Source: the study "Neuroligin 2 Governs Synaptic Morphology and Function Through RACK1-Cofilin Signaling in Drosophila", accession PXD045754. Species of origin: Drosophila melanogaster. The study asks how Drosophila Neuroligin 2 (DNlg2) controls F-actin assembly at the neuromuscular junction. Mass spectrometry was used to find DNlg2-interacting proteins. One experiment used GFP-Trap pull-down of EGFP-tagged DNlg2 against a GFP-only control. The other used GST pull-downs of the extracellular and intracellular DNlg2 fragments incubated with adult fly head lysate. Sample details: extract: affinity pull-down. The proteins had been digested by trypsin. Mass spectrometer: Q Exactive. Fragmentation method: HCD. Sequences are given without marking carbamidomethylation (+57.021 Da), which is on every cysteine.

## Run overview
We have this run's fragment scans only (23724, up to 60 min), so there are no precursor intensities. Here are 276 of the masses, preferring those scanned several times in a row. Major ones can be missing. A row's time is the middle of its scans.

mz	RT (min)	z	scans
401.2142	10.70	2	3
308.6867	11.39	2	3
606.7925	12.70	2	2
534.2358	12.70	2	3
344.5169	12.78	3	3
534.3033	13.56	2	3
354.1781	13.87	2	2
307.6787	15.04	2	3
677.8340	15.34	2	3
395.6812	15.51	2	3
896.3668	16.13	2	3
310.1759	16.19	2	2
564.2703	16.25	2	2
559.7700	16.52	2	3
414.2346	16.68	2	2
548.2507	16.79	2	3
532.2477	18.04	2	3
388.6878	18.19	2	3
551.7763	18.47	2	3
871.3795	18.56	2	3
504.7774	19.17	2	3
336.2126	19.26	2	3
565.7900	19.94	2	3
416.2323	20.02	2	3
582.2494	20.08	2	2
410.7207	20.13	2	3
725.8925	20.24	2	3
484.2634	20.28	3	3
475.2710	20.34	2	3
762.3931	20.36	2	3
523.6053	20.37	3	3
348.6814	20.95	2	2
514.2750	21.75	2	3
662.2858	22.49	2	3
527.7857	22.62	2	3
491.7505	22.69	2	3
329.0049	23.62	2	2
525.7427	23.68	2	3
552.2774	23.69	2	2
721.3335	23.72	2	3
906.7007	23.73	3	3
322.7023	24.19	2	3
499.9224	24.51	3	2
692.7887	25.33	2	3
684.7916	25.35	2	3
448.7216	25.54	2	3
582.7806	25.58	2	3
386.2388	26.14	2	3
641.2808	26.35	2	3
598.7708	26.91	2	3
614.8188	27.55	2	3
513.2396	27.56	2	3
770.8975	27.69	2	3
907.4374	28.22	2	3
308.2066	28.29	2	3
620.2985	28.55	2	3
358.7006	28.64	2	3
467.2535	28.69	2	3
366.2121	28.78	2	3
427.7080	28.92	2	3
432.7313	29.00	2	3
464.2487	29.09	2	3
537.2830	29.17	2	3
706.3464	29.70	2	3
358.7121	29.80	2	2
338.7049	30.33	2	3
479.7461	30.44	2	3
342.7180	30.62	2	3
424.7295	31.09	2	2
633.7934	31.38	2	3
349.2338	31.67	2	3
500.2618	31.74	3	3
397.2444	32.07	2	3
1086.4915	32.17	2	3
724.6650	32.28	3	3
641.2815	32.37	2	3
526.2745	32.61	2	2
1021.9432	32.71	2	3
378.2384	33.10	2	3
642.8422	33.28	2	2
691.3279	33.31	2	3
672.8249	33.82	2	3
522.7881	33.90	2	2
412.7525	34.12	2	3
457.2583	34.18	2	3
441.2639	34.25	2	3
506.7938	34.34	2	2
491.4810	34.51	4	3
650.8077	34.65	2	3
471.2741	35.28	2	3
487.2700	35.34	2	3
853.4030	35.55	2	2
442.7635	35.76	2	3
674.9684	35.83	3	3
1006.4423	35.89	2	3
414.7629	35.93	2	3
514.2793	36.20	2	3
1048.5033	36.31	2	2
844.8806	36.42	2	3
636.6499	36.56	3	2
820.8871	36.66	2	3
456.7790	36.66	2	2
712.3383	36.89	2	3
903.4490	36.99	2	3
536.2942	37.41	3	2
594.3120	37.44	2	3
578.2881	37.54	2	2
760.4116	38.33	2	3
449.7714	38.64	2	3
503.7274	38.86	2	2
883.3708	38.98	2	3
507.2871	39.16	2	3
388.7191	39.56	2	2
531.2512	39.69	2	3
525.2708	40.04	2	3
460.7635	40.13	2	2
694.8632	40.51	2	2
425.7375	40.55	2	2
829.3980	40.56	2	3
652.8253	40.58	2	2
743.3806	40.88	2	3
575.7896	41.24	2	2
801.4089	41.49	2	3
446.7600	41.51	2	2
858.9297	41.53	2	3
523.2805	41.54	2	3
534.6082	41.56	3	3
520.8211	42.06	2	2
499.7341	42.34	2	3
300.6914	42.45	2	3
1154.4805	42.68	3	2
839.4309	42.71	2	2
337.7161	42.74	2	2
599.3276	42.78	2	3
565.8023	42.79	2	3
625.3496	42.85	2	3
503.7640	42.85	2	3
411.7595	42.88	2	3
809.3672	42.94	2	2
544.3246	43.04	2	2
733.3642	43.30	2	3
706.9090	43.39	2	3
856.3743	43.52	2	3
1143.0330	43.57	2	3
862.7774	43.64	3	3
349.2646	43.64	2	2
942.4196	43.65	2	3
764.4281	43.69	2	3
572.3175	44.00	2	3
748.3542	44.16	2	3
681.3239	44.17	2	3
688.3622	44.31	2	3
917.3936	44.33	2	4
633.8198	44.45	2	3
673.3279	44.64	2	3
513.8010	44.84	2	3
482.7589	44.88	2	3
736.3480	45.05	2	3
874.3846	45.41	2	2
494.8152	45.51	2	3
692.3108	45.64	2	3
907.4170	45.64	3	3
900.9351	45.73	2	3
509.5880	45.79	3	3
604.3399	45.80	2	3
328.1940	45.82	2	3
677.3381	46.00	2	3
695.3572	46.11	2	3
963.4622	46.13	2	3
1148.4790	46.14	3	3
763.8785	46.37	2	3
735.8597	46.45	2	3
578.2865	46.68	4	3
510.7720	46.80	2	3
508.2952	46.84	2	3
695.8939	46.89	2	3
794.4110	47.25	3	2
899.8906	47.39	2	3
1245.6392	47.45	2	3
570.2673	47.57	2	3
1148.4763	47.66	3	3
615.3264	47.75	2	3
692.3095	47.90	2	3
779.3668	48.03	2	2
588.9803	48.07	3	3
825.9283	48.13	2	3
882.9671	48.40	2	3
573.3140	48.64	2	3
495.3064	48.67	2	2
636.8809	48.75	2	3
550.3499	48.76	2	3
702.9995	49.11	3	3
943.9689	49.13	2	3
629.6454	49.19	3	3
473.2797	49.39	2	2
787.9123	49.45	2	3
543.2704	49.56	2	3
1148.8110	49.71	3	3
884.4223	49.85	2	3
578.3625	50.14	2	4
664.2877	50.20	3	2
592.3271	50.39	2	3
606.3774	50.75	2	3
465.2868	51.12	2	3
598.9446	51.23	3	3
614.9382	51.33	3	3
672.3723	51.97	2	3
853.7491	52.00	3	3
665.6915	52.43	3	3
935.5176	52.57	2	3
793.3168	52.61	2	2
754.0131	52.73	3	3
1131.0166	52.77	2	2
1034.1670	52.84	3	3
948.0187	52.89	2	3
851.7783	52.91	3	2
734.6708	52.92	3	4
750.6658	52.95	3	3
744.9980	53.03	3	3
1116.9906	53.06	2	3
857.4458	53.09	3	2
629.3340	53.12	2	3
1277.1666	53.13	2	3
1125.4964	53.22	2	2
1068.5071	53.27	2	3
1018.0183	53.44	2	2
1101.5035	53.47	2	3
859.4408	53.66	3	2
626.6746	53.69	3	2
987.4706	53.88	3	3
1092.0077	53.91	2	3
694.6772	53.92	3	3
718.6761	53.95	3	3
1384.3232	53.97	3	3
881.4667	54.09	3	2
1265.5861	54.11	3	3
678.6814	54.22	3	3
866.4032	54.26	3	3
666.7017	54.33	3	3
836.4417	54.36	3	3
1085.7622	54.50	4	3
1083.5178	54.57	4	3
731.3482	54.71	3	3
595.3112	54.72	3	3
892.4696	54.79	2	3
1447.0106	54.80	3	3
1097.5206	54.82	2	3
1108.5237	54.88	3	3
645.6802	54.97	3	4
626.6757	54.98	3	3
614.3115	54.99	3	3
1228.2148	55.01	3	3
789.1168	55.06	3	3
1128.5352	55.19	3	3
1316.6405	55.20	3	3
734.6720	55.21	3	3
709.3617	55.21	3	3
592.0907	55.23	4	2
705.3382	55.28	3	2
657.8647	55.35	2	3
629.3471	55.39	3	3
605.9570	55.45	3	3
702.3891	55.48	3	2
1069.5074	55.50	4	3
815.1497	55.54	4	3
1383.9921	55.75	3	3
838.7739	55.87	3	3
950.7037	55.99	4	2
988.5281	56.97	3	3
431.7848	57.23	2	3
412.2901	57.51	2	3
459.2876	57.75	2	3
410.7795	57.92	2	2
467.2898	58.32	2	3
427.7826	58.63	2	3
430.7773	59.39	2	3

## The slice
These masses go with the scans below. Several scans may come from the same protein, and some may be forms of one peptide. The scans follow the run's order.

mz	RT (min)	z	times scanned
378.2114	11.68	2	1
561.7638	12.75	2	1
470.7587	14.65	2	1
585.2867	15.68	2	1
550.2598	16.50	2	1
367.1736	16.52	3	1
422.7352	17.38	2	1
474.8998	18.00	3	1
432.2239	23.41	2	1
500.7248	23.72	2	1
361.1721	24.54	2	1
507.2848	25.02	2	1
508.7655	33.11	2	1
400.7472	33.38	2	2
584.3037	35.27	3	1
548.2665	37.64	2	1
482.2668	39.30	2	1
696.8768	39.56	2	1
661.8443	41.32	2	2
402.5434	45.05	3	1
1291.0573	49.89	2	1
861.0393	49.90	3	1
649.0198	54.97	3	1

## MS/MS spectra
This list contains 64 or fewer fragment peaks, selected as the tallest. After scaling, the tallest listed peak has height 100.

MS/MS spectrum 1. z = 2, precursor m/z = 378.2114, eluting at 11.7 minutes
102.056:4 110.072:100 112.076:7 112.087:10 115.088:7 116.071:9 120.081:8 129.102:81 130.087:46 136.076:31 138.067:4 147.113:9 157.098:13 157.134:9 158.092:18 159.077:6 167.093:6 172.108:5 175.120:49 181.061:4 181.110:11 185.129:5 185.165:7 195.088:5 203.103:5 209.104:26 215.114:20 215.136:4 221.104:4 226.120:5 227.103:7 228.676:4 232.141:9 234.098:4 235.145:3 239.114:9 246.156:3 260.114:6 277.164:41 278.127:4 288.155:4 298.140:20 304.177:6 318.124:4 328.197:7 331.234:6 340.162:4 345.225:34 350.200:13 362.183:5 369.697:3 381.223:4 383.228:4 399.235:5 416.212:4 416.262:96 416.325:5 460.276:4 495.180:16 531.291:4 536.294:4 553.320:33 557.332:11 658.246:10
Labelled peaks:
| m/z | ion |
|---|---|
| 175.120 | y1 +R |
| 232.141 | y2 +G |
| 345.225 | y3 +L |
| 416.262 | y4 +A |
| 553.320 | y5 +H |
| 277.164 | y5++ |
| 203.103 | b2 +TT |
| 340.162 | b3 +H |
| 158.092 | y1-NH3 |
| 215.114 | y2-NH3 |
| 328.197 | y3-NH3 |
| 399.235 | y4-NH3 |
| 536.294 | y5-NH3 |
| 369.697 | precursor-NH3++ |
| 157.134 | internal AL-CO |
| 181.110 | internal HA-CO |
| 185.129 | internal AL |
| 209.104 | internal HA |
| 221.104 | internal TH-H2O |
| 239.114 | internal TH |
| 110.072 | imm H |
| 112.087 | imm R-NH3 |
Call: TTHALGR
Confidence: firm
Source protein: RH24570p (CG2907, Q8IGG7)

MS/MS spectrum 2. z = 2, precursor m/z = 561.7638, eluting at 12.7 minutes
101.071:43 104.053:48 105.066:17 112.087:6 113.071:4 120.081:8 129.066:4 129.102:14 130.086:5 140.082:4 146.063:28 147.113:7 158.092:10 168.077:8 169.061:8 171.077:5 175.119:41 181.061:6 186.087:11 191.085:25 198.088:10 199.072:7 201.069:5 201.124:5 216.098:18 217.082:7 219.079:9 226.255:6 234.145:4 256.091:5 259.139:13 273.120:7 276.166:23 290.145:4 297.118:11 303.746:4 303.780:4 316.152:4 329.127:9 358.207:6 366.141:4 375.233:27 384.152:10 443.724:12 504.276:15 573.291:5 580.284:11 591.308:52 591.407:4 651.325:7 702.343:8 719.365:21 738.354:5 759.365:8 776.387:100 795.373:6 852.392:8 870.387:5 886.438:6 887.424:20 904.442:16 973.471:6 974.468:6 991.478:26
Labelled peaks:
| m/z | ion |
|---|---|
| 175.119 | y1 +R |
| 276.166 | y2 +T |
| 375.233 | y3 +V |
| 504.276 | y4 +E |
| 591.308 | y5 +S |
| 719.365 | y6 +Q |
| 776.387 | y7 +G |
| 904.442 | y8 +Q |
| 991.478 | y9 +S |
| 219.079 | b2 +MS |
| 158.092 | y1-NH3 |
| 259.139 | y2-NH3 |
| 358.207 | y3-NH3 |
| 702.343 | y6-NH3 |
| 759.365 | y7-NH3 |
| 886.438 | y8-H2O |
| 887.424 | y8-NH3 |
| 443.724 | y8-H2O++ |
| 973.471 | y9-H2O |
| 201.069 | b2-H2O |
| 329.127 | b3-H2O |
| 191.085 | a2 |
| 186.087 | internal QG |
| 198.088 | internal SQ-H2O |
| 199.072 | internal SE-H2O |
| 201.124 | internal VT |
| 216.098 | internal SQ |
| 217.082 | internal SE |
| 273.120 | internal SQG |
| 316.152 | internal SEV |
| 101.071 | imm Q |
| 104.053 | imm M |
| 112.087 | imm R-NH3 |
| 974.468 | y9-H2O isotope |
Call: MSQGQSEVTR
Confidence: firm
Source protein: Calcium-binding protein (Scp2, O16158)

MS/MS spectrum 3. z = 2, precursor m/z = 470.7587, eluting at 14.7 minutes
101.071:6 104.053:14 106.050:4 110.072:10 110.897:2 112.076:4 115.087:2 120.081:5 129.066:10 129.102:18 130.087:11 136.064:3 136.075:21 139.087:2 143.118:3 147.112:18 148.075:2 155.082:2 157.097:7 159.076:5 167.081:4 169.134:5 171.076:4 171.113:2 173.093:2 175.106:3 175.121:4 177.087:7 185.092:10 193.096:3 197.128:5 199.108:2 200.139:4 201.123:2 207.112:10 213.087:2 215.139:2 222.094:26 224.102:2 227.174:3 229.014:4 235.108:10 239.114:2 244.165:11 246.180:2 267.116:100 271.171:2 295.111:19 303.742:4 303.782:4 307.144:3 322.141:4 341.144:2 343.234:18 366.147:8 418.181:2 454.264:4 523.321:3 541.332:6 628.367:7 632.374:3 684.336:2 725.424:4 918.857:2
Labelled peaks:
| m/z | ion |
|---|---|
| 147.112 | y1 +K |
| 246.180 | y2 +V |
| 343.234 | y3 +P |
| 541.332 | y5 +PT |
| 271.171 | y5++ |
| 628.367 | y6 +S |
| 725.424 | y7 +P |
| 129.066 | b2 +AG |
| 129.102 | y1-H2O |
| 130.087 | y1-NH3 |
| 523.321 | y5-H2O |
| 101.071 | a2 |
Call: AGSPSPTPVK
Confidence: firm
Source protein: Mf5 protein (Mf, Q9VFC7)

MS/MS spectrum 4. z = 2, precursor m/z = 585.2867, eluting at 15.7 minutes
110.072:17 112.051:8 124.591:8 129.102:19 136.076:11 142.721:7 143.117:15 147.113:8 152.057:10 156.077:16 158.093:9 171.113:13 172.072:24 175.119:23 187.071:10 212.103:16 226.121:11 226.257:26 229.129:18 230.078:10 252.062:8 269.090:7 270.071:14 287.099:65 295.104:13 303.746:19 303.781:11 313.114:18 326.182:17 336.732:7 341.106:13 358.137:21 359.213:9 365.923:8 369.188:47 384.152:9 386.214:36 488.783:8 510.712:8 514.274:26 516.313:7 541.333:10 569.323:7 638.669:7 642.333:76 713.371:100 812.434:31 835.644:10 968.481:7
Labelled peaks:
| m/z | ion |
|---|---|
| 175.119 | y1 +R |
| 386.214 | y4 +PGG |
| 514.274 | y6 +GA |
| 642.333 | y8 +GA |
| 713.371 | y9 +A |
| 812.434 | y10 +V |
| 172.072 | b2 +GN |
| 287.099 | b3 +D |
| 358.137 | b4 +A |
| 158.093 | y1-NH3 |
| 369.188 | y4-NH3 |
| 269.090 | b3-H2O |
| 270.071 | b3-NH3 |
| 341.106 | b4-NH3 |
| 143.117 | internal AV-CO |
| 171.113 | internal AV |
| 187.071 | internal DA |
| 212.103 | internal PGG |
| 226.121 | internal GAP |
| 230.078 | internal ND |
Call: GNDAVAGAGAPGGR
Confidence: firm
Source protein: Serine/threonine-protein kinase mTor (mTor, Q9VK45)

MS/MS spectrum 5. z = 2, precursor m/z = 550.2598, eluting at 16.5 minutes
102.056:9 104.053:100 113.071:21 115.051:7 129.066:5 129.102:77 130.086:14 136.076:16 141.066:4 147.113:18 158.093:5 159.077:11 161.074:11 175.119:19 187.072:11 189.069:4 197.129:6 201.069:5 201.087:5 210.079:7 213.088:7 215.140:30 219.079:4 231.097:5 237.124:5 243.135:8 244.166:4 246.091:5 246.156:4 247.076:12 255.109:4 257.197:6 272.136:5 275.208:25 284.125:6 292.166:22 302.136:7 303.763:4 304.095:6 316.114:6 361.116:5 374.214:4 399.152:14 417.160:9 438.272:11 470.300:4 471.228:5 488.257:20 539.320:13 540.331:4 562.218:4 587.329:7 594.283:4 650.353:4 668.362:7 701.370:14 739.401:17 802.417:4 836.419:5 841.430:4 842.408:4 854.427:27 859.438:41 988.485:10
Labelled peaks:
| m/z | ion |
|---|---|
| 147.113 | y1 +K |
| 275.208 | y2 +K |
| 438.272 | y3 +Y |
| 539.320 | y4 +T |
| 668.362 | y5 +E |
| 739.401 | y6 +A |
| 854.427 | y7 +D |
| 115.051 | b2 +GG |
| 246.091 | b3 +M |
| 361.116 | b4 +D |
| 129.102 | y1-H2O |
| 130.086 | y1-NH3 |
| 257.197 | y2-H2O |
| 650.353 | y5-H2O |
| 836.419 | y7-H2O |
| 284.125 | internal AET-H2O |
| 302.136 | internal AET |
| 304.095 | internal GMD |
| 316.114 | internal DAE |
| 417.160 | internal DAET |
| 102.056 | imm E |
| 104.053 | imm M |
| 136.076 | imm Y |
Call: GGMDAETYKK
Confidence: firm
Source protein: RH24570p (CG2907, Q8IGG7)

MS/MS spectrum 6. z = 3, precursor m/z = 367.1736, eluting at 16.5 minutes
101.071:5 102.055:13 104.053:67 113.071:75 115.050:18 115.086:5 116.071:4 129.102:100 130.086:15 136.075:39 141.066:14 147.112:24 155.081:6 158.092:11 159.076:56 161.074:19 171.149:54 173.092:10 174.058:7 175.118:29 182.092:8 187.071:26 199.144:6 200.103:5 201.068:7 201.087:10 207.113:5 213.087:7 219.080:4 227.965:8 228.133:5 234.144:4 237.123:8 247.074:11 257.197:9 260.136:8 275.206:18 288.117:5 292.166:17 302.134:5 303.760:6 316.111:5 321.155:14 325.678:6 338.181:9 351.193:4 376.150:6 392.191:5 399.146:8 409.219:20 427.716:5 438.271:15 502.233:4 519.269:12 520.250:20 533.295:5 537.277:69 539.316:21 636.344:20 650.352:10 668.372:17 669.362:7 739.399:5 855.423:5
The same neutral mass as scan 5, at another charge and at about the same time. Recurring here: that scan's b2, y1, y2, y3, y4 and y6.
Labelled peaks:
| m/z | ion |
|---|---|
| 147.112 | y1 +K |
| 275.206 | y2 +K |
| 438.271 | y3 +Y |
| 539.316 | y4 +T |
| 739.399 | y6 +AE |
| 427.716 | y7++ +D |
| 115.050 | b2 +GG |
| 129.102 | y1-H2O |
| 130.086 | y1-NH3 |
| 257.197 | y2-H2O |
| 650.352 | y5-H2O |
| 325.678 | y5-H2O++ |
| 302.134 | internal AET |
| 316.111 | internal DAE |
| 102.055 | imm E |
| 104.053 | imm M |
| 136.075 | imm Y |
Call: GGMDAETYKK
Confidence: firm
Source protein: RH24570p (CG2907, Q8IGG7)

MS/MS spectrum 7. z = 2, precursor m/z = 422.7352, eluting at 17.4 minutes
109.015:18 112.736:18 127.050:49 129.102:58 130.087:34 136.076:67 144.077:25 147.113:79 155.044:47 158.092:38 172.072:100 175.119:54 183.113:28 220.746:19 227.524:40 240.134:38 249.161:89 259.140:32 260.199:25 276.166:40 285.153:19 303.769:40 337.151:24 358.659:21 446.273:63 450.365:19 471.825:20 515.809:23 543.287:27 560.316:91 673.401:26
Labelled peaks:
| m/z | ion |
|---|---|
| 175.119 | y1 +R |
| 276.166 | y2 +T |
| 446.273 | y4 +AV |
| 560.316 | y5 +N |
| 673.401 | y6 +I |
| 172.072 | b2 +GN |
| 285.153 | b3 +I |
| 158.092 | y1-NH3 |
| 259.140 | y2-NH3 |
| 543.287 | y5-NH3 |
| 155.044 | b2-NH3 |
| 144.077 | a2 |
Call: GNINAVTR
Confidence: firm
Source protein: Isocitrate dehydrogenase [NADP] (Idh, B7Z0E0)

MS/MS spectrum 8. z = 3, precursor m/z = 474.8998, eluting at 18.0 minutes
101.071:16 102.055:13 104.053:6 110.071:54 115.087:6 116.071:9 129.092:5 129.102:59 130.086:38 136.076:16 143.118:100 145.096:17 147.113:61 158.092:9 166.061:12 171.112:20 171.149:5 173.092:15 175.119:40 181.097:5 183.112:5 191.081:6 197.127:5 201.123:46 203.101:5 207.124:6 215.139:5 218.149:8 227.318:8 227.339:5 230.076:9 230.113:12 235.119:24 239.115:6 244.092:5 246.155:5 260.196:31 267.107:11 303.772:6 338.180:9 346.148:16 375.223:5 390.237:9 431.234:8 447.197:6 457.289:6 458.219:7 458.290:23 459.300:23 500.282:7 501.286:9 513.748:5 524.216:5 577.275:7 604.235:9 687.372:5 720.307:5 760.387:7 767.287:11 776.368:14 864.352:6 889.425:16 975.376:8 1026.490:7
Labelled peaks:
| m/z | ion |
|---|---|
| 147.113 | y1 +K |
| 260.196 | y2 +L |
| 375.223 | y3 +D |
| 760.387 | y6 +EQQ |
| 889.425 | y7 +E |
| 1026.490 | y8 +H |
| 513.748 | y8++ |
| 171.112 | b2 +AV |
| 129.102 | y1-H2O |
| 130.086 | y1-NH3 |
| 143.118 | a2 |
| 101.071 | imm Q |
| 102.055 | imm E |
| 110.071 | imm H |
Call: AVEPHEEQQDLK
Confidence: firm
Source protein: Rabconnectin-3B, isoform A (Rbcn-3B, Q9W543)

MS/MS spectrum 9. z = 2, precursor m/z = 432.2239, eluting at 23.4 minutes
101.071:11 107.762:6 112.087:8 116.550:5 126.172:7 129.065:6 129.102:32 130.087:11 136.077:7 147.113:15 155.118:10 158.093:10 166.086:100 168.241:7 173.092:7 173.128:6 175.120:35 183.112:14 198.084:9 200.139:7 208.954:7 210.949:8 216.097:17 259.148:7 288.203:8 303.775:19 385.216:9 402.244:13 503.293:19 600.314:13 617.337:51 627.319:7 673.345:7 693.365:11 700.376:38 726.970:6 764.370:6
Labelled peaks:
| m/z | ion |
|---|---|
| 175.120 | y1 +R |
| 288.203 | y2 +L |
| 402.244 | y3 +N |
| 503.293 | y4 +T |
| 617.337 | y5 +N |
| 764.370 | y6 +M(+15.99) |
| 158.093 | y1-NH3 |
| 385.216 | y3-NH3 |
| 600.314 | y5-NH3 |
| 700.376 | y6-CH4SO |
| 183.112 | b2-CH4SO |
| 112.087 | imm R-NH3 |
Call: VM(+15.99)NTNLR
Confidence: firm
Source protein: RH24570p (CG2907, Q8IGG7)

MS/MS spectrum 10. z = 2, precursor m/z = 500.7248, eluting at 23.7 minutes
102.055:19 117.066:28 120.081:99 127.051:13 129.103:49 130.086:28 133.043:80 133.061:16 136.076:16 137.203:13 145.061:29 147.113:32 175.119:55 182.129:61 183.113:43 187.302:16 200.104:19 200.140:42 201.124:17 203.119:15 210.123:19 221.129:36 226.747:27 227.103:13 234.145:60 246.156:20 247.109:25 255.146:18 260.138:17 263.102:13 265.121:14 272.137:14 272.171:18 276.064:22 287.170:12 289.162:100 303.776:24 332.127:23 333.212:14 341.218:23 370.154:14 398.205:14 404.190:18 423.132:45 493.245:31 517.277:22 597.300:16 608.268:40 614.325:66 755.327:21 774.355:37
Labelled peaks:
| m/z | ion |
|---|---|
| 147.113 | y1 +K |
| 234.145 | y2 +S |
| 333.212 | y3 +V |
| 493.245 | y4 +C |
| 608.268 | y5 +D |
| 755.327 | y6 +F |
| 145.061 | b2 +SG |
| 129.103 | y1-H2O |
| 130.086 | y1-NH3 |
| 127.051 | b2-H2O |
| 117.066 | a2 |
| 423.132 | internal FDC |
| 120.081 | imm F |
| 133.043 | imm C(cam) |
Call: SGTFDCVSK
Confidence: firm
Source protein: Rab32, isoform B (Rab32, A1Z7S3)

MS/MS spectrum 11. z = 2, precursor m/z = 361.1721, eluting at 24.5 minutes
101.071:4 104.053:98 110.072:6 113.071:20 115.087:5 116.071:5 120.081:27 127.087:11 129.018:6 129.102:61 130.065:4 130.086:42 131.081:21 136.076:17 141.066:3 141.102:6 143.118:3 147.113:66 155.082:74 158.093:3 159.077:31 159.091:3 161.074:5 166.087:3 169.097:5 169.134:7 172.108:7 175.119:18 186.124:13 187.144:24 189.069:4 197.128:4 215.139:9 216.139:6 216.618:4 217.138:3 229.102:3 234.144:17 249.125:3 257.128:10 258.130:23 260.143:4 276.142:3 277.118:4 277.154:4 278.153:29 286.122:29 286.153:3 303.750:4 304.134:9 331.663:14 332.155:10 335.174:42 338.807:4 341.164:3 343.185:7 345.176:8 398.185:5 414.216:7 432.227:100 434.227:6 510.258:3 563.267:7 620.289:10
Labelled peaks:
| m/z | ion |
|---|---|
| 147.113 | y1 +K |
| 278.153 | y2 +M |
| 335.174 | y3 +G |
| 432.227 | y4 +P |
| 216.618 | y4++ |
| 563.267 | y5 +M |
| 620.289 | y6 +G |
| 159.077 | b2 +TG |
| 129.102 | y1-H2O |
| 130.086 | y1-NH3 |
| 260.143 | y2-H2O |
| 414.216 | y4-H2O |
| 141.066 | b2-H2O |
| 131.081 | a2 |
| 127.087 | internal PG-CO |
| 155.082 | internal PG |
| 161.074 | internal GM-CO |
| 189.069 | internal GM |
| 229.102 | internal MP |
| 286.122 | internal GMP |
| 104.053 | imm M |
Call: TGMPGMK
Confidence: firm
Source protein: Granny smith, isoform F (grsm, A0A0C4FEI8)

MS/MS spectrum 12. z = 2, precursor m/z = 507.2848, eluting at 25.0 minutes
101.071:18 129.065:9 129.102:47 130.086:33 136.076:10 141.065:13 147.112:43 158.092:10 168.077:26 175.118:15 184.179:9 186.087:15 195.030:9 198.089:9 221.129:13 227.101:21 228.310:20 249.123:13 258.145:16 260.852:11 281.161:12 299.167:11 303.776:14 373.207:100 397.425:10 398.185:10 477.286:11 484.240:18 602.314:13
Labelled peaks:
| m/z | ion |
|---|---|
| 147.112 | y1 +K |
| 373.207 | y3 +PE |
| 602.314 | y5 +TQ |
| 186.087 | b2 +QG |
| 299.167 | b3 +I |
| 129.102 | y1-H2O |
| 130.086 | y1-NH3 |
| 258.145 | y2-H2O |
| 484.240 | y4-NH3 |
| 168.077 | b2-H2O |
| 281.161 | b3-H2O |
| 101.071 | a1 |
| 158.092 | a2 |
| 227.101 | internal PE |
Call: QGIITQPEK
Confidence: firm
Source protein: Rab32, isoform B (Rab32, A1Z7S3)

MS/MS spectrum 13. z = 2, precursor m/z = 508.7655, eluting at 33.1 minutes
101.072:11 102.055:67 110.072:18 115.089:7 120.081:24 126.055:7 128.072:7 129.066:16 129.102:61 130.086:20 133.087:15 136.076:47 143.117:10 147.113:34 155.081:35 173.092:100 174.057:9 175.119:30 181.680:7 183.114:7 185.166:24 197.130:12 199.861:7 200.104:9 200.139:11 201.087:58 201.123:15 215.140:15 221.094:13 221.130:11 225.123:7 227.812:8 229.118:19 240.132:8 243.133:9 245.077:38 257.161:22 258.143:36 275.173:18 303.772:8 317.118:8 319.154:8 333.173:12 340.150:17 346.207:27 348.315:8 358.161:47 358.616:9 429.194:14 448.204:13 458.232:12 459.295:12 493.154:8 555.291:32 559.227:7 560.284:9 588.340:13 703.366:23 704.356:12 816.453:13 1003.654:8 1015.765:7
Labelled peaks:
| m/z | ion |
|---|---|
| 147.113 | y1 +K |
| 275.173 | y2 +Q |
| 346.207 | y3 +A |
| 459.295 | y4 +L |
| 588.340 | y5 +E |
| 703.366 | y6 +D |
| 816.453 | y7 +L |
| 201.087 | b2 +AE |
| 429.194 | b4 +LD |
| 129.102 | y1-H2O |
| 130.086 | y1-NH3 |
| 257.161 | y2-H2O |
| 258.143 | y2-NH3 |
| 173.092 | a2 |
| 340.150 | internal ELD-H2O |
| 358.161 | internal ELD |
| 101.072 | imm Q |
| 102.055 | imm E |
Call: AELDELAQK
Confidence: firm
Source protein: NADH-cytochrome b5 reductase (Dmel\CG5946, X2JGK6)

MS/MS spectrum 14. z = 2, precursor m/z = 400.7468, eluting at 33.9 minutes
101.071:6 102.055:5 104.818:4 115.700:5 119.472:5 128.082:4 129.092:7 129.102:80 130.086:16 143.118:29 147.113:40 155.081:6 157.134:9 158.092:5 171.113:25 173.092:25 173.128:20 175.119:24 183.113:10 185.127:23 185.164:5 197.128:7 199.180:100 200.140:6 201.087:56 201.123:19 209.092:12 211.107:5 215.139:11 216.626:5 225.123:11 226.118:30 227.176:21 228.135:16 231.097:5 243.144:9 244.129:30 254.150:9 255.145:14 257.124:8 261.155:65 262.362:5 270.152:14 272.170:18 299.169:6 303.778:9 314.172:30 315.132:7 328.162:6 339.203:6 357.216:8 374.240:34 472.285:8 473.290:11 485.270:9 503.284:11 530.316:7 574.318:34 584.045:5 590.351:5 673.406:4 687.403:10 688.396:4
Labelled peaks:
| m/z | ion |
|---|---|
| 147.113 | y1 +K |
| 261.155 | y2 +N |
| 374.240 | y3 +L |
| 503.284 | y4 +E |
| 574.318 | y5 +A |
| 687.403 | y6 +L |
| 227.176 | b2 +LL |
| 129.102 | y1-H2O |
| 130.086 | y1-NH3 |
| 243.144 | y2-H2O |
| 244.129 | y2-NH3 |
| 357.216 | y3-NH3 |
| 485.270 | y4-H2O |
| 199.180 | a2 |
| 314.172 | internal LAE |
| 102.055 | imm E |
Call: LLAELNK
Confidence: firm
Source protein: Mf5 protein (Mf, Q9VFC7)

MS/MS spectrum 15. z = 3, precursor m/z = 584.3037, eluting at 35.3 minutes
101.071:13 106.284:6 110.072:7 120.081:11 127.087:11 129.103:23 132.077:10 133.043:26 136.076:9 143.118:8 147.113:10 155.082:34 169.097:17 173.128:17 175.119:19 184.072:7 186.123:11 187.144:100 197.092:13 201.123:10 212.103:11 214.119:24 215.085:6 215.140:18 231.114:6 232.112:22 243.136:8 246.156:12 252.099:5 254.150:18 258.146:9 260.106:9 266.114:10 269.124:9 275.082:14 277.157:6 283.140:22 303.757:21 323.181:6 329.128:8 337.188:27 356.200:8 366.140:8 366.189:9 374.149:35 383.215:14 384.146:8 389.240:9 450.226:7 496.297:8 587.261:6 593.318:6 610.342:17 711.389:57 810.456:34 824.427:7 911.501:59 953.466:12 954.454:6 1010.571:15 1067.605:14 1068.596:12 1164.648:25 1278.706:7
Labelled peaks:
| m/z | ion |
|---|---|
| 175.119 | y1 +R |
| 246.156 | y2 +A |
| 383.215 | y3 +H |
| 496.297 | y4 +L |
| 610.342 | y5 +N |
| 711.389 | y6 +T |
| 356.200 | y6++ |
| 810.456 | y7 +V |
| 911.501 | y8 +T |
| 1010.571 | y9 +V |
| 1067.605 | y10 +G |
| 1164.648 | y11 +P |
| 1278.706 | y12 +N |
| 214.119 | b2 +VN |
| 374.149 | b3 +C |
| 587.261 | b5 +VN |
| 366.189 | y3-NH3 |
| 593.318 | y5-NH3 |
| 197.092 | b2-NH3 |
| 186.123 | a2 |
| 254.150 | internal PGV |
| 258.146 | internal GVT |
| 269.124 | internal NPG |
| 110.072 | imm H |
| 133.043 | imm C(cam) |
Call: VNCVNPGVTVTNLHAR
Confidence: firm
Source protein: RH24570p (CG2907, Q8IGG7)

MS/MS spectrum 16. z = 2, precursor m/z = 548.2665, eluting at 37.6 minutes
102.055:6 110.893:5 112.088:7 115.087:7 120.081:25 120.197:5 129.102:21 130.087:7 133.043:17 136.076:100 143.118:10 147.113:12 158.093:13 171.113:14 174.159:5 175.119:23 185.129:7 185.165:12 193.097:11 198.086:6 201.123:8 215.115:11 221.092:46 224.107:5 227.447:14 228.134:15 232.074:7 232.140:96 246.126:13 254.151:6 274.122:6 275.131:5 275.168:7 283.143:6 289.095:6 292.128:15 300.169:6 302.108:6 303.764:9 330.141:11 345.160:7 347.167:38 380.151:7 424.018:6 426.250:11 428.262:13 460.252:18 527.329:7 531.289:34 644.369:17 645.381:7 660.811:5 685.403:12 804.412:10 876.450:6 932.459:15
Labelled peaks:
| m/z | ion |
|---|---|
| 175.119 | y1 +R |
| 232.140 | y2 +G |
| 347.167 | y3 +N(+0.98) |
| 460.252 | y4 +L |
| 531.289 | y5 +A |
| 644.369 | y6 +L |
| 932.459 | y9 +GAC |
| 221.092 | b2 +YG |
| 292.128 | b3 +A |
| 158.093 | y1-NH3 |
| 215.115 | y2-NH3 |
| 330.141 | y3-NH3 |
| 274.122 | b3-H2O |
| 193.097 | a2 |
| 185.129 | internal LA |
| 232.074 | internal AC |
| 289.095 | internal GAC |
| 345.160 | internal ACL |
| 112.088 | imm R-NH3 |
| 133.043 | imm C(cam) |
| 136.076 | imm Y |
Call: YGACLALN(+0.98)GR
Confidence: firm
Source protein: RH24570p (CG2907, Q8IGG7)

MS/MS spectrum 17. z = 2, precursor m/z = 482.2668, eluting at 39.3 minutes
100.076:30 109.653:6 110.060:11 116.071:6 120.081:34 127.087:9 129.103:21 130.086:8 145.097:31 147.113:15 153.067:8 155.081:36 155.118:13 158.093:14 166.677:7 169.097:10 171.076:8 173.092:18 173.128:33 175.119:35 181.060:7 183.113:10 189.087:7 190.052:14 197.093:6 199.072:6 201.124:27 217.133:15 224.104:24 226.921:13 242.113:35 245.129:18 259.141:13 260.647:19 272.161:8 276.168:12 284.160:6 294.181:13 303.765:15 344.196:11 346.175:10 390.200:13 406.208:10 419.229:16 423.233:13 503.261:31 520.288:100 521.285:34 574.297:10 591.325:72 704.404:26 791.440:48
Labelled peaks:
| m/z | ion |
|---|---|
| 175.119 | y1 +R |
| 276.168 | y2 +T |
| 423.233 | y3 +F |
| 520.288 | y4 +P |
| 260.647 | y4++ |
| 591.325 | y5 +A |
| 704.404 | y6 +L |
| 791.440 | y7 +S |
| 173.092 | b2 +AT |
| 158.093 | y1-NH3 |
| 259.141 | y2-NH3 |
| 406.208 | y3-NH3 |
| 503.261 | y4-NH3 |
| 574.297 | y5-NH3 |
| 344.196 | y6-NH3++ |
| 155.081 | b2-H2O |
| 242.113 | b3-H2O |
| 145.097 | a2 |
| 169.097 | internal AP |
| 171.076 | internal TS-H2O |
| 173.128 | internal SL-CO |
| 183.113 | internal SL-H2O |
| 189.087 | internal TS |
| 201.124 | internal SL |
| 217.133 | internal PF-CO |
| 245.129 | internal PF |
| 272.161 | internal SLA |
| 346.175 | internal PFT |
| 120.081 | imm F |
Call: ATSLAPFTR
Confidence: firm
Source protein: Mf5 protein (Mf, Q9VFC7)

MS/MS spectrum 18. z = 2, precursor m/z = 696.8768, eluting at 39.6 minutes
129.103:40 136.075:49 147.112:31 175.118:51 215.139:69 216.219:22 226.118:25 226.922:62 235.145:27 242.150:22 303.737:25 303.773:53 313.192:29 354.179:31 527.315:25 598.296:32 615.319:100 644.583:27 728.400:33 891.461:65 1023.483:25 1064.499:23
Labelled peaks:
| m/z | ion |
|---|---|
| 175.118 | y1 +R |
| 615.319 | y5 |
| 728.400 | y6 +L |
| 891.461 | y7 +Y |
| 215.139 | b2 +LT |
| 598.296 | y5-NH3 |
| 226.118 | internal PQ |
| 136.075 | imm Y |
Call: LTSSIYLPQQSR
Confidence: good
Source protein: Rabconnectin-3B, isoform A (Rbcn-3B, Q9W543)

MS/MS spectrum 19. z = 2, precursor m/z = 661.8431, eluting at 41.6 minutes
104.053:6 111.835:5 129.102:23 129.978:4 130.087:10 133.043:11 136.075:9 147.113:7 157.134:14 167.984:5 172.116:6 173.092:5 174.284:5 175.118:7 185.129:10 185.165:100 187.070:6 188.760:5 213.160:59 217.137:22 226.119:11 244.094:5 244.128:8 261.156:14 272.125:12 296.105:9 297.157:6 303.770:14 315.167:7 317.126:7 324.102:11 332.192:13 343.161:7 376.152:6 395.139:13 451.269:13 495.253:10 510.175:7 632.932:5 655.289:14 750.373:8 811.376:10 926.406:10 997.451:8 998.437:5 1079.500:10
Labelled peaks:
| m/z | ion |
|---|---|
| 147.113 | y1 +K |
| 261.156 | y2 +N |
| 332.192 | y3 +A |
| 495.253 | y4 +Y |
| 655.289 | y5 +C |
| 811.376 | y7 +GV |
| 926.406 | y8 +D |
| 997.451 | y9 +A |
| 213.160 | b2 +LV |
| 129.102 | y1-H2O |
| 130.087 | y1-NH3 |
| 244.128 | y2-NH3 |
| 315.167 | y3-NH3 |
| 185.165 | a2 |
| 157.134 | internal LA-CO |
| 185.129 | internal LA |
| 187.070 | internal AD |
| 244.094 | internal ADG |
| 272.125 | internal DGV |
| 296.105 | internal CY-CO |
| 317.126 | internal GVC |
| 324.102 | internal CY |
| 343.161 | internal ADGV |
| 395.139 | internal CYA |
| 133.043 | imm C(cam) |
| 136.075 | imm Y |
Call: LVLADGVCYANK
Confidence: firm
Source protein: Granny smith, isoform F (grsm, A0A0C4FEI8)

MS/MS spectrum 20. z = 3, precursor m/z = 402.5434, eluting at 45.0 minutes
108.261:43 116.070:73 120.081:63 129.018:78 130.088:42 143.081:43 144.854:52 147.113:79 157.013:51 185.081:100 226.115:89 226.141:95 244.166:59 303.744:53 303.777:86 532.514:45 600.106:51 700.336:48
Labelled peaks: none
Call: unidentified

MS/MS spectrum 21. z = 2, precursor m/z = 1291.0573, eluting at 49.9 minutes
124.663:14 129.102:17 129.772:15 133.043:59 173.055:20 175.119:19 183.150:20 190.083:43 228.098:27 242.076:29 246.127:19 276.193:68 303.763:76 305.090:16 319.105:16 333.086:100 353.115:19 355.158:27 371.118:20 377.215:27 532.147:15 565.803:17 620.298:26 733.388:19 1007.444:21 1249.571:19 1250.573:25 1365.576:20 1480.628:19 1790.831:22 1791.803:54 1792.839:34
Labelled peaks:
| m/z | ion |
|---|---|
| 175.119 | y1 +R |
| 377.215 | y3 +TT |
| 620.298 | y5 +NE |
| 733.388 | y6 +L |
| 1007.444 | y8 +NC |
| 1249.571 | y10 +EL |
| 1790.831 | y15 |
| 173.055 | b2 +DG |
| 333.086 | b3 +C |
| 305.090 | a3 |
| 133.043 | imm C(cam) |
| 1250.573 | y10 isotope |
Call: DGCIESEPLTDDELNCLNETTR
Confidence: good
Source protein: Granny smith, isoform F (grsm, A0A0C4FEI8)

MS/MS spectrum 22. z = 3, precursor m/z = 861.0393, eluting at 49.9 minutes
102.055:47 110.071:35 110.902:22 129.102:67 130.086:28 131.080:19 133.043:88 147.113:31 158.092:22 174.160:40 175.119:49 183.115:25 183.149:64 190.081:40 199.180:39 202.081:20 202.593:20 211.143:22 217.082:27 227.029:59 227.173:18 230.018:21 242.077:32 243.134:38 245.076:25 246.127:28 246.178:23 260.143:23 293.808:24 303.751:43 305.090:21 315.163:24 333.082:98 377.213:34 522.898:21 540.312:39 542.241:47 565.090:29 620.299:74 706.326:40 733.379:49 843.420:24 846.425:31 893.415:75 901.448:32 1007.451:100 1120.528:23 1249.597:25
The same neutral mass as scan 21, in a different charge state and at about the same time. The peaks in common include that scan's b3, y1, y3, y5, y6, y8 and y10.
Labelled peaks:
| m/z | ion |
|---|---|
| 175.119 | y1 +R |
| 377.213 | y3 +TT |
| 620.299 | y5 +NE |
| 733.379 | y6 +L |
| 893.415 | y7 +C |
| 1007.451 | y8 +N |
| 1120.528 | y9 +L |
| 1249.597 | y10 +E |
| 333.082 | b3 +DGC |
| 158.092 | y1-NH3 |
| 305.090 | a3 |
| 542.241 | internal PLTDD |
| 102.055 | imm E |
| 133.043 | imm C(cam) |
Call: DGCIESEPLTDDELNCLNETTR
Confidence: good
Source protein: Granny smith, isoform F (grsm, A0A0C4FEI8)

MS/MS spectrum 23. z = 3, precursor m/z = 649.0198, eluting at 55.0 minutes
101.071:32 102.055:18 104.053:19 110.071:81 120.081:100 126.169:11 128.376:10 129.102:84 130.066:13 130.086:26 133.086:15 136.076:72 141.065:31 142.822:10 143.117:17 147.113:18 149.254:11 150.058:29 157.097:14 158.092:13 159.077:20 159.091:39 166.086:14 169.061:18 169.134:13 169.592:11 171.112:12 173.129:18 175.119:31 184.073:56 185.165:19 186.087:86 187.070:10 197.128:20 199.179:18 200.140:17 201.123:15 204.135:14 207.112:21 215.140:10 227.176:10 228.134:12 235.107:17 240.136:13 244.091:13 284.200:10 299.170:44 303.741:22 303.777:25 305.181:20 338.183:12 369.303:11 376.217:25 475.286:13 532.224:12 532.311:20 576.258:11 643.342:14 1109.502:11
Labelled peaks:
| m/z | ion |
|---|---|
| 147.113 | y1 +K |
| 204.135 | y2 +G |
| 305.181 | y3 +T |
| 376.217 | y4 +A |
| 475.286 | y5 +V |
| 532.311 | y6 +G |
| 186.087 | b2 +AN |
| 299.170 | b3 +I |
| 129.102 | y1-H2O |
| 130.086 | y1-NH3 |
| 169.061 | b2-NH3 |
| 158.092 | a2 |
| 643.342 | precursor-NH3+++ |
| 228.134 | internal GVA |
| 101.071 | imm Q |
| 104.053 | imm M |
Call: ANIILDMATLTGAQGVATGK
Confidence: good
Source protein: Granny smith, isoform F (grsm, A0A0C4FEI8)

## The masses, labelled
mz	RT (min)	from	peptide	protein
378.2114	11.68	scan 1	TTHALGR	RH24570p (Q8IGG7)
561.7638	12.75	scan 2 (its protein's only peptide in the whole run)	MSQGQSEVTR	Scp2 (rests on one peptide)
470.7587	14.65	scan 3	AGSPSPTPVK	Mf5 protein (Q9VFC7)
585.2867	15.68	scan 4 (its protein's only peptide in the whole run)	GNDAVAGAGAPGGR	mTor (rests on one peptide)
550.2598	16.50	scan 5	GGMDAETYKK	RH24570p (Q8IGG7)
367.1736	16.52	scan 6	GGMDAETYKK	RH24570p (Q8IGG7)
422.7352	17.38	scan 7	GNINAVTR	Idh
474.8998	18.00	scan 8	AVEPHEEQQDLK	Rbcn-3B
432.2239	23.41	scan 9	VM(+15.99)NTNLR	RH24570p (Q8IGG7)
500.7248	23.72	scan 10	SGTFDCVSK	Rab32
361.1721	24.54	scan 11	TGMPGMK	grsm
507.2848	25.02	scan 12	QGIITQPEK	Rab32
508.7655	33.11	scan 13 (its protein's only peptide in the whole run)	AELDELAQK	NADH-cytochrome b5 reductase (X2JGK6) (rests on one peptide)
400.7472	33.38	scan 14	LLAELNK	Mf5 protein (Q9VFC7)
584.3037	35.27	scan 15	VNCVNPGVTVTNLHAR	RH24570p (Q8IGG7)
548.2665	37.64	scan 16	YGACLALN(+0.98)GR	RH24570p (Q8IGG7)
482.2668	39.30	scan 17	ATSLAPFTR	Mf5 protein (Q9VFC7)
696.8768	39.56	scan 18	LTSSIYLPQQSR	Rbcn-3B
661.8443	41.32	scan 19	LVLADGVCYANK	grsm
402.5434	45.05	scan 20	no label	-
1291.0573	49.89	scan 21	DGCIESEPLTDDELNCLNETTR	grsm
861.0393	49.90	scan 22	DGCIESEPLTDDELNCLNETTR	grsm
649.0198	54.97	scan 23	ANIILDMATLTGAQGVATGK	grsm

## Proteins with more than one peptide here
- Scans 1, 5, 6, 9, 15 and 16: 5 peptides of RH24570p (CG2907, Q8IGG7). These scans cover residues 41-50, 123-129, 192-217 and 224-230 of its 269 residues.
- Scans 3, 14 and 17: 3 peptides of Mf5 protein (Mf, Q9VFC7). These scans cover residues 154-160, 205-213 and 256-265 of its 365 residues.
- Scans 8 and 18: 2 peptides of Rabconnectin-3B, isoform A (Rbcn-3B, Q9W543). These scans cover residues 406-417 and 800-811 of its 1525 residues.
- Scans 10 and 12: 2 peptides of Rab32, isoform B (Rab32, A1Z7S3). These scans cover residues 569-577 and 608-616 of its 686 residues.
- Scans 11, 19, 21, 22 and 23: 4 peptides of Granny smith, isoform F (grsm, A0A0C4FEI8). These scans cover residues 296-317, 416-422, 488-499 and 503-522 of its 655 residues.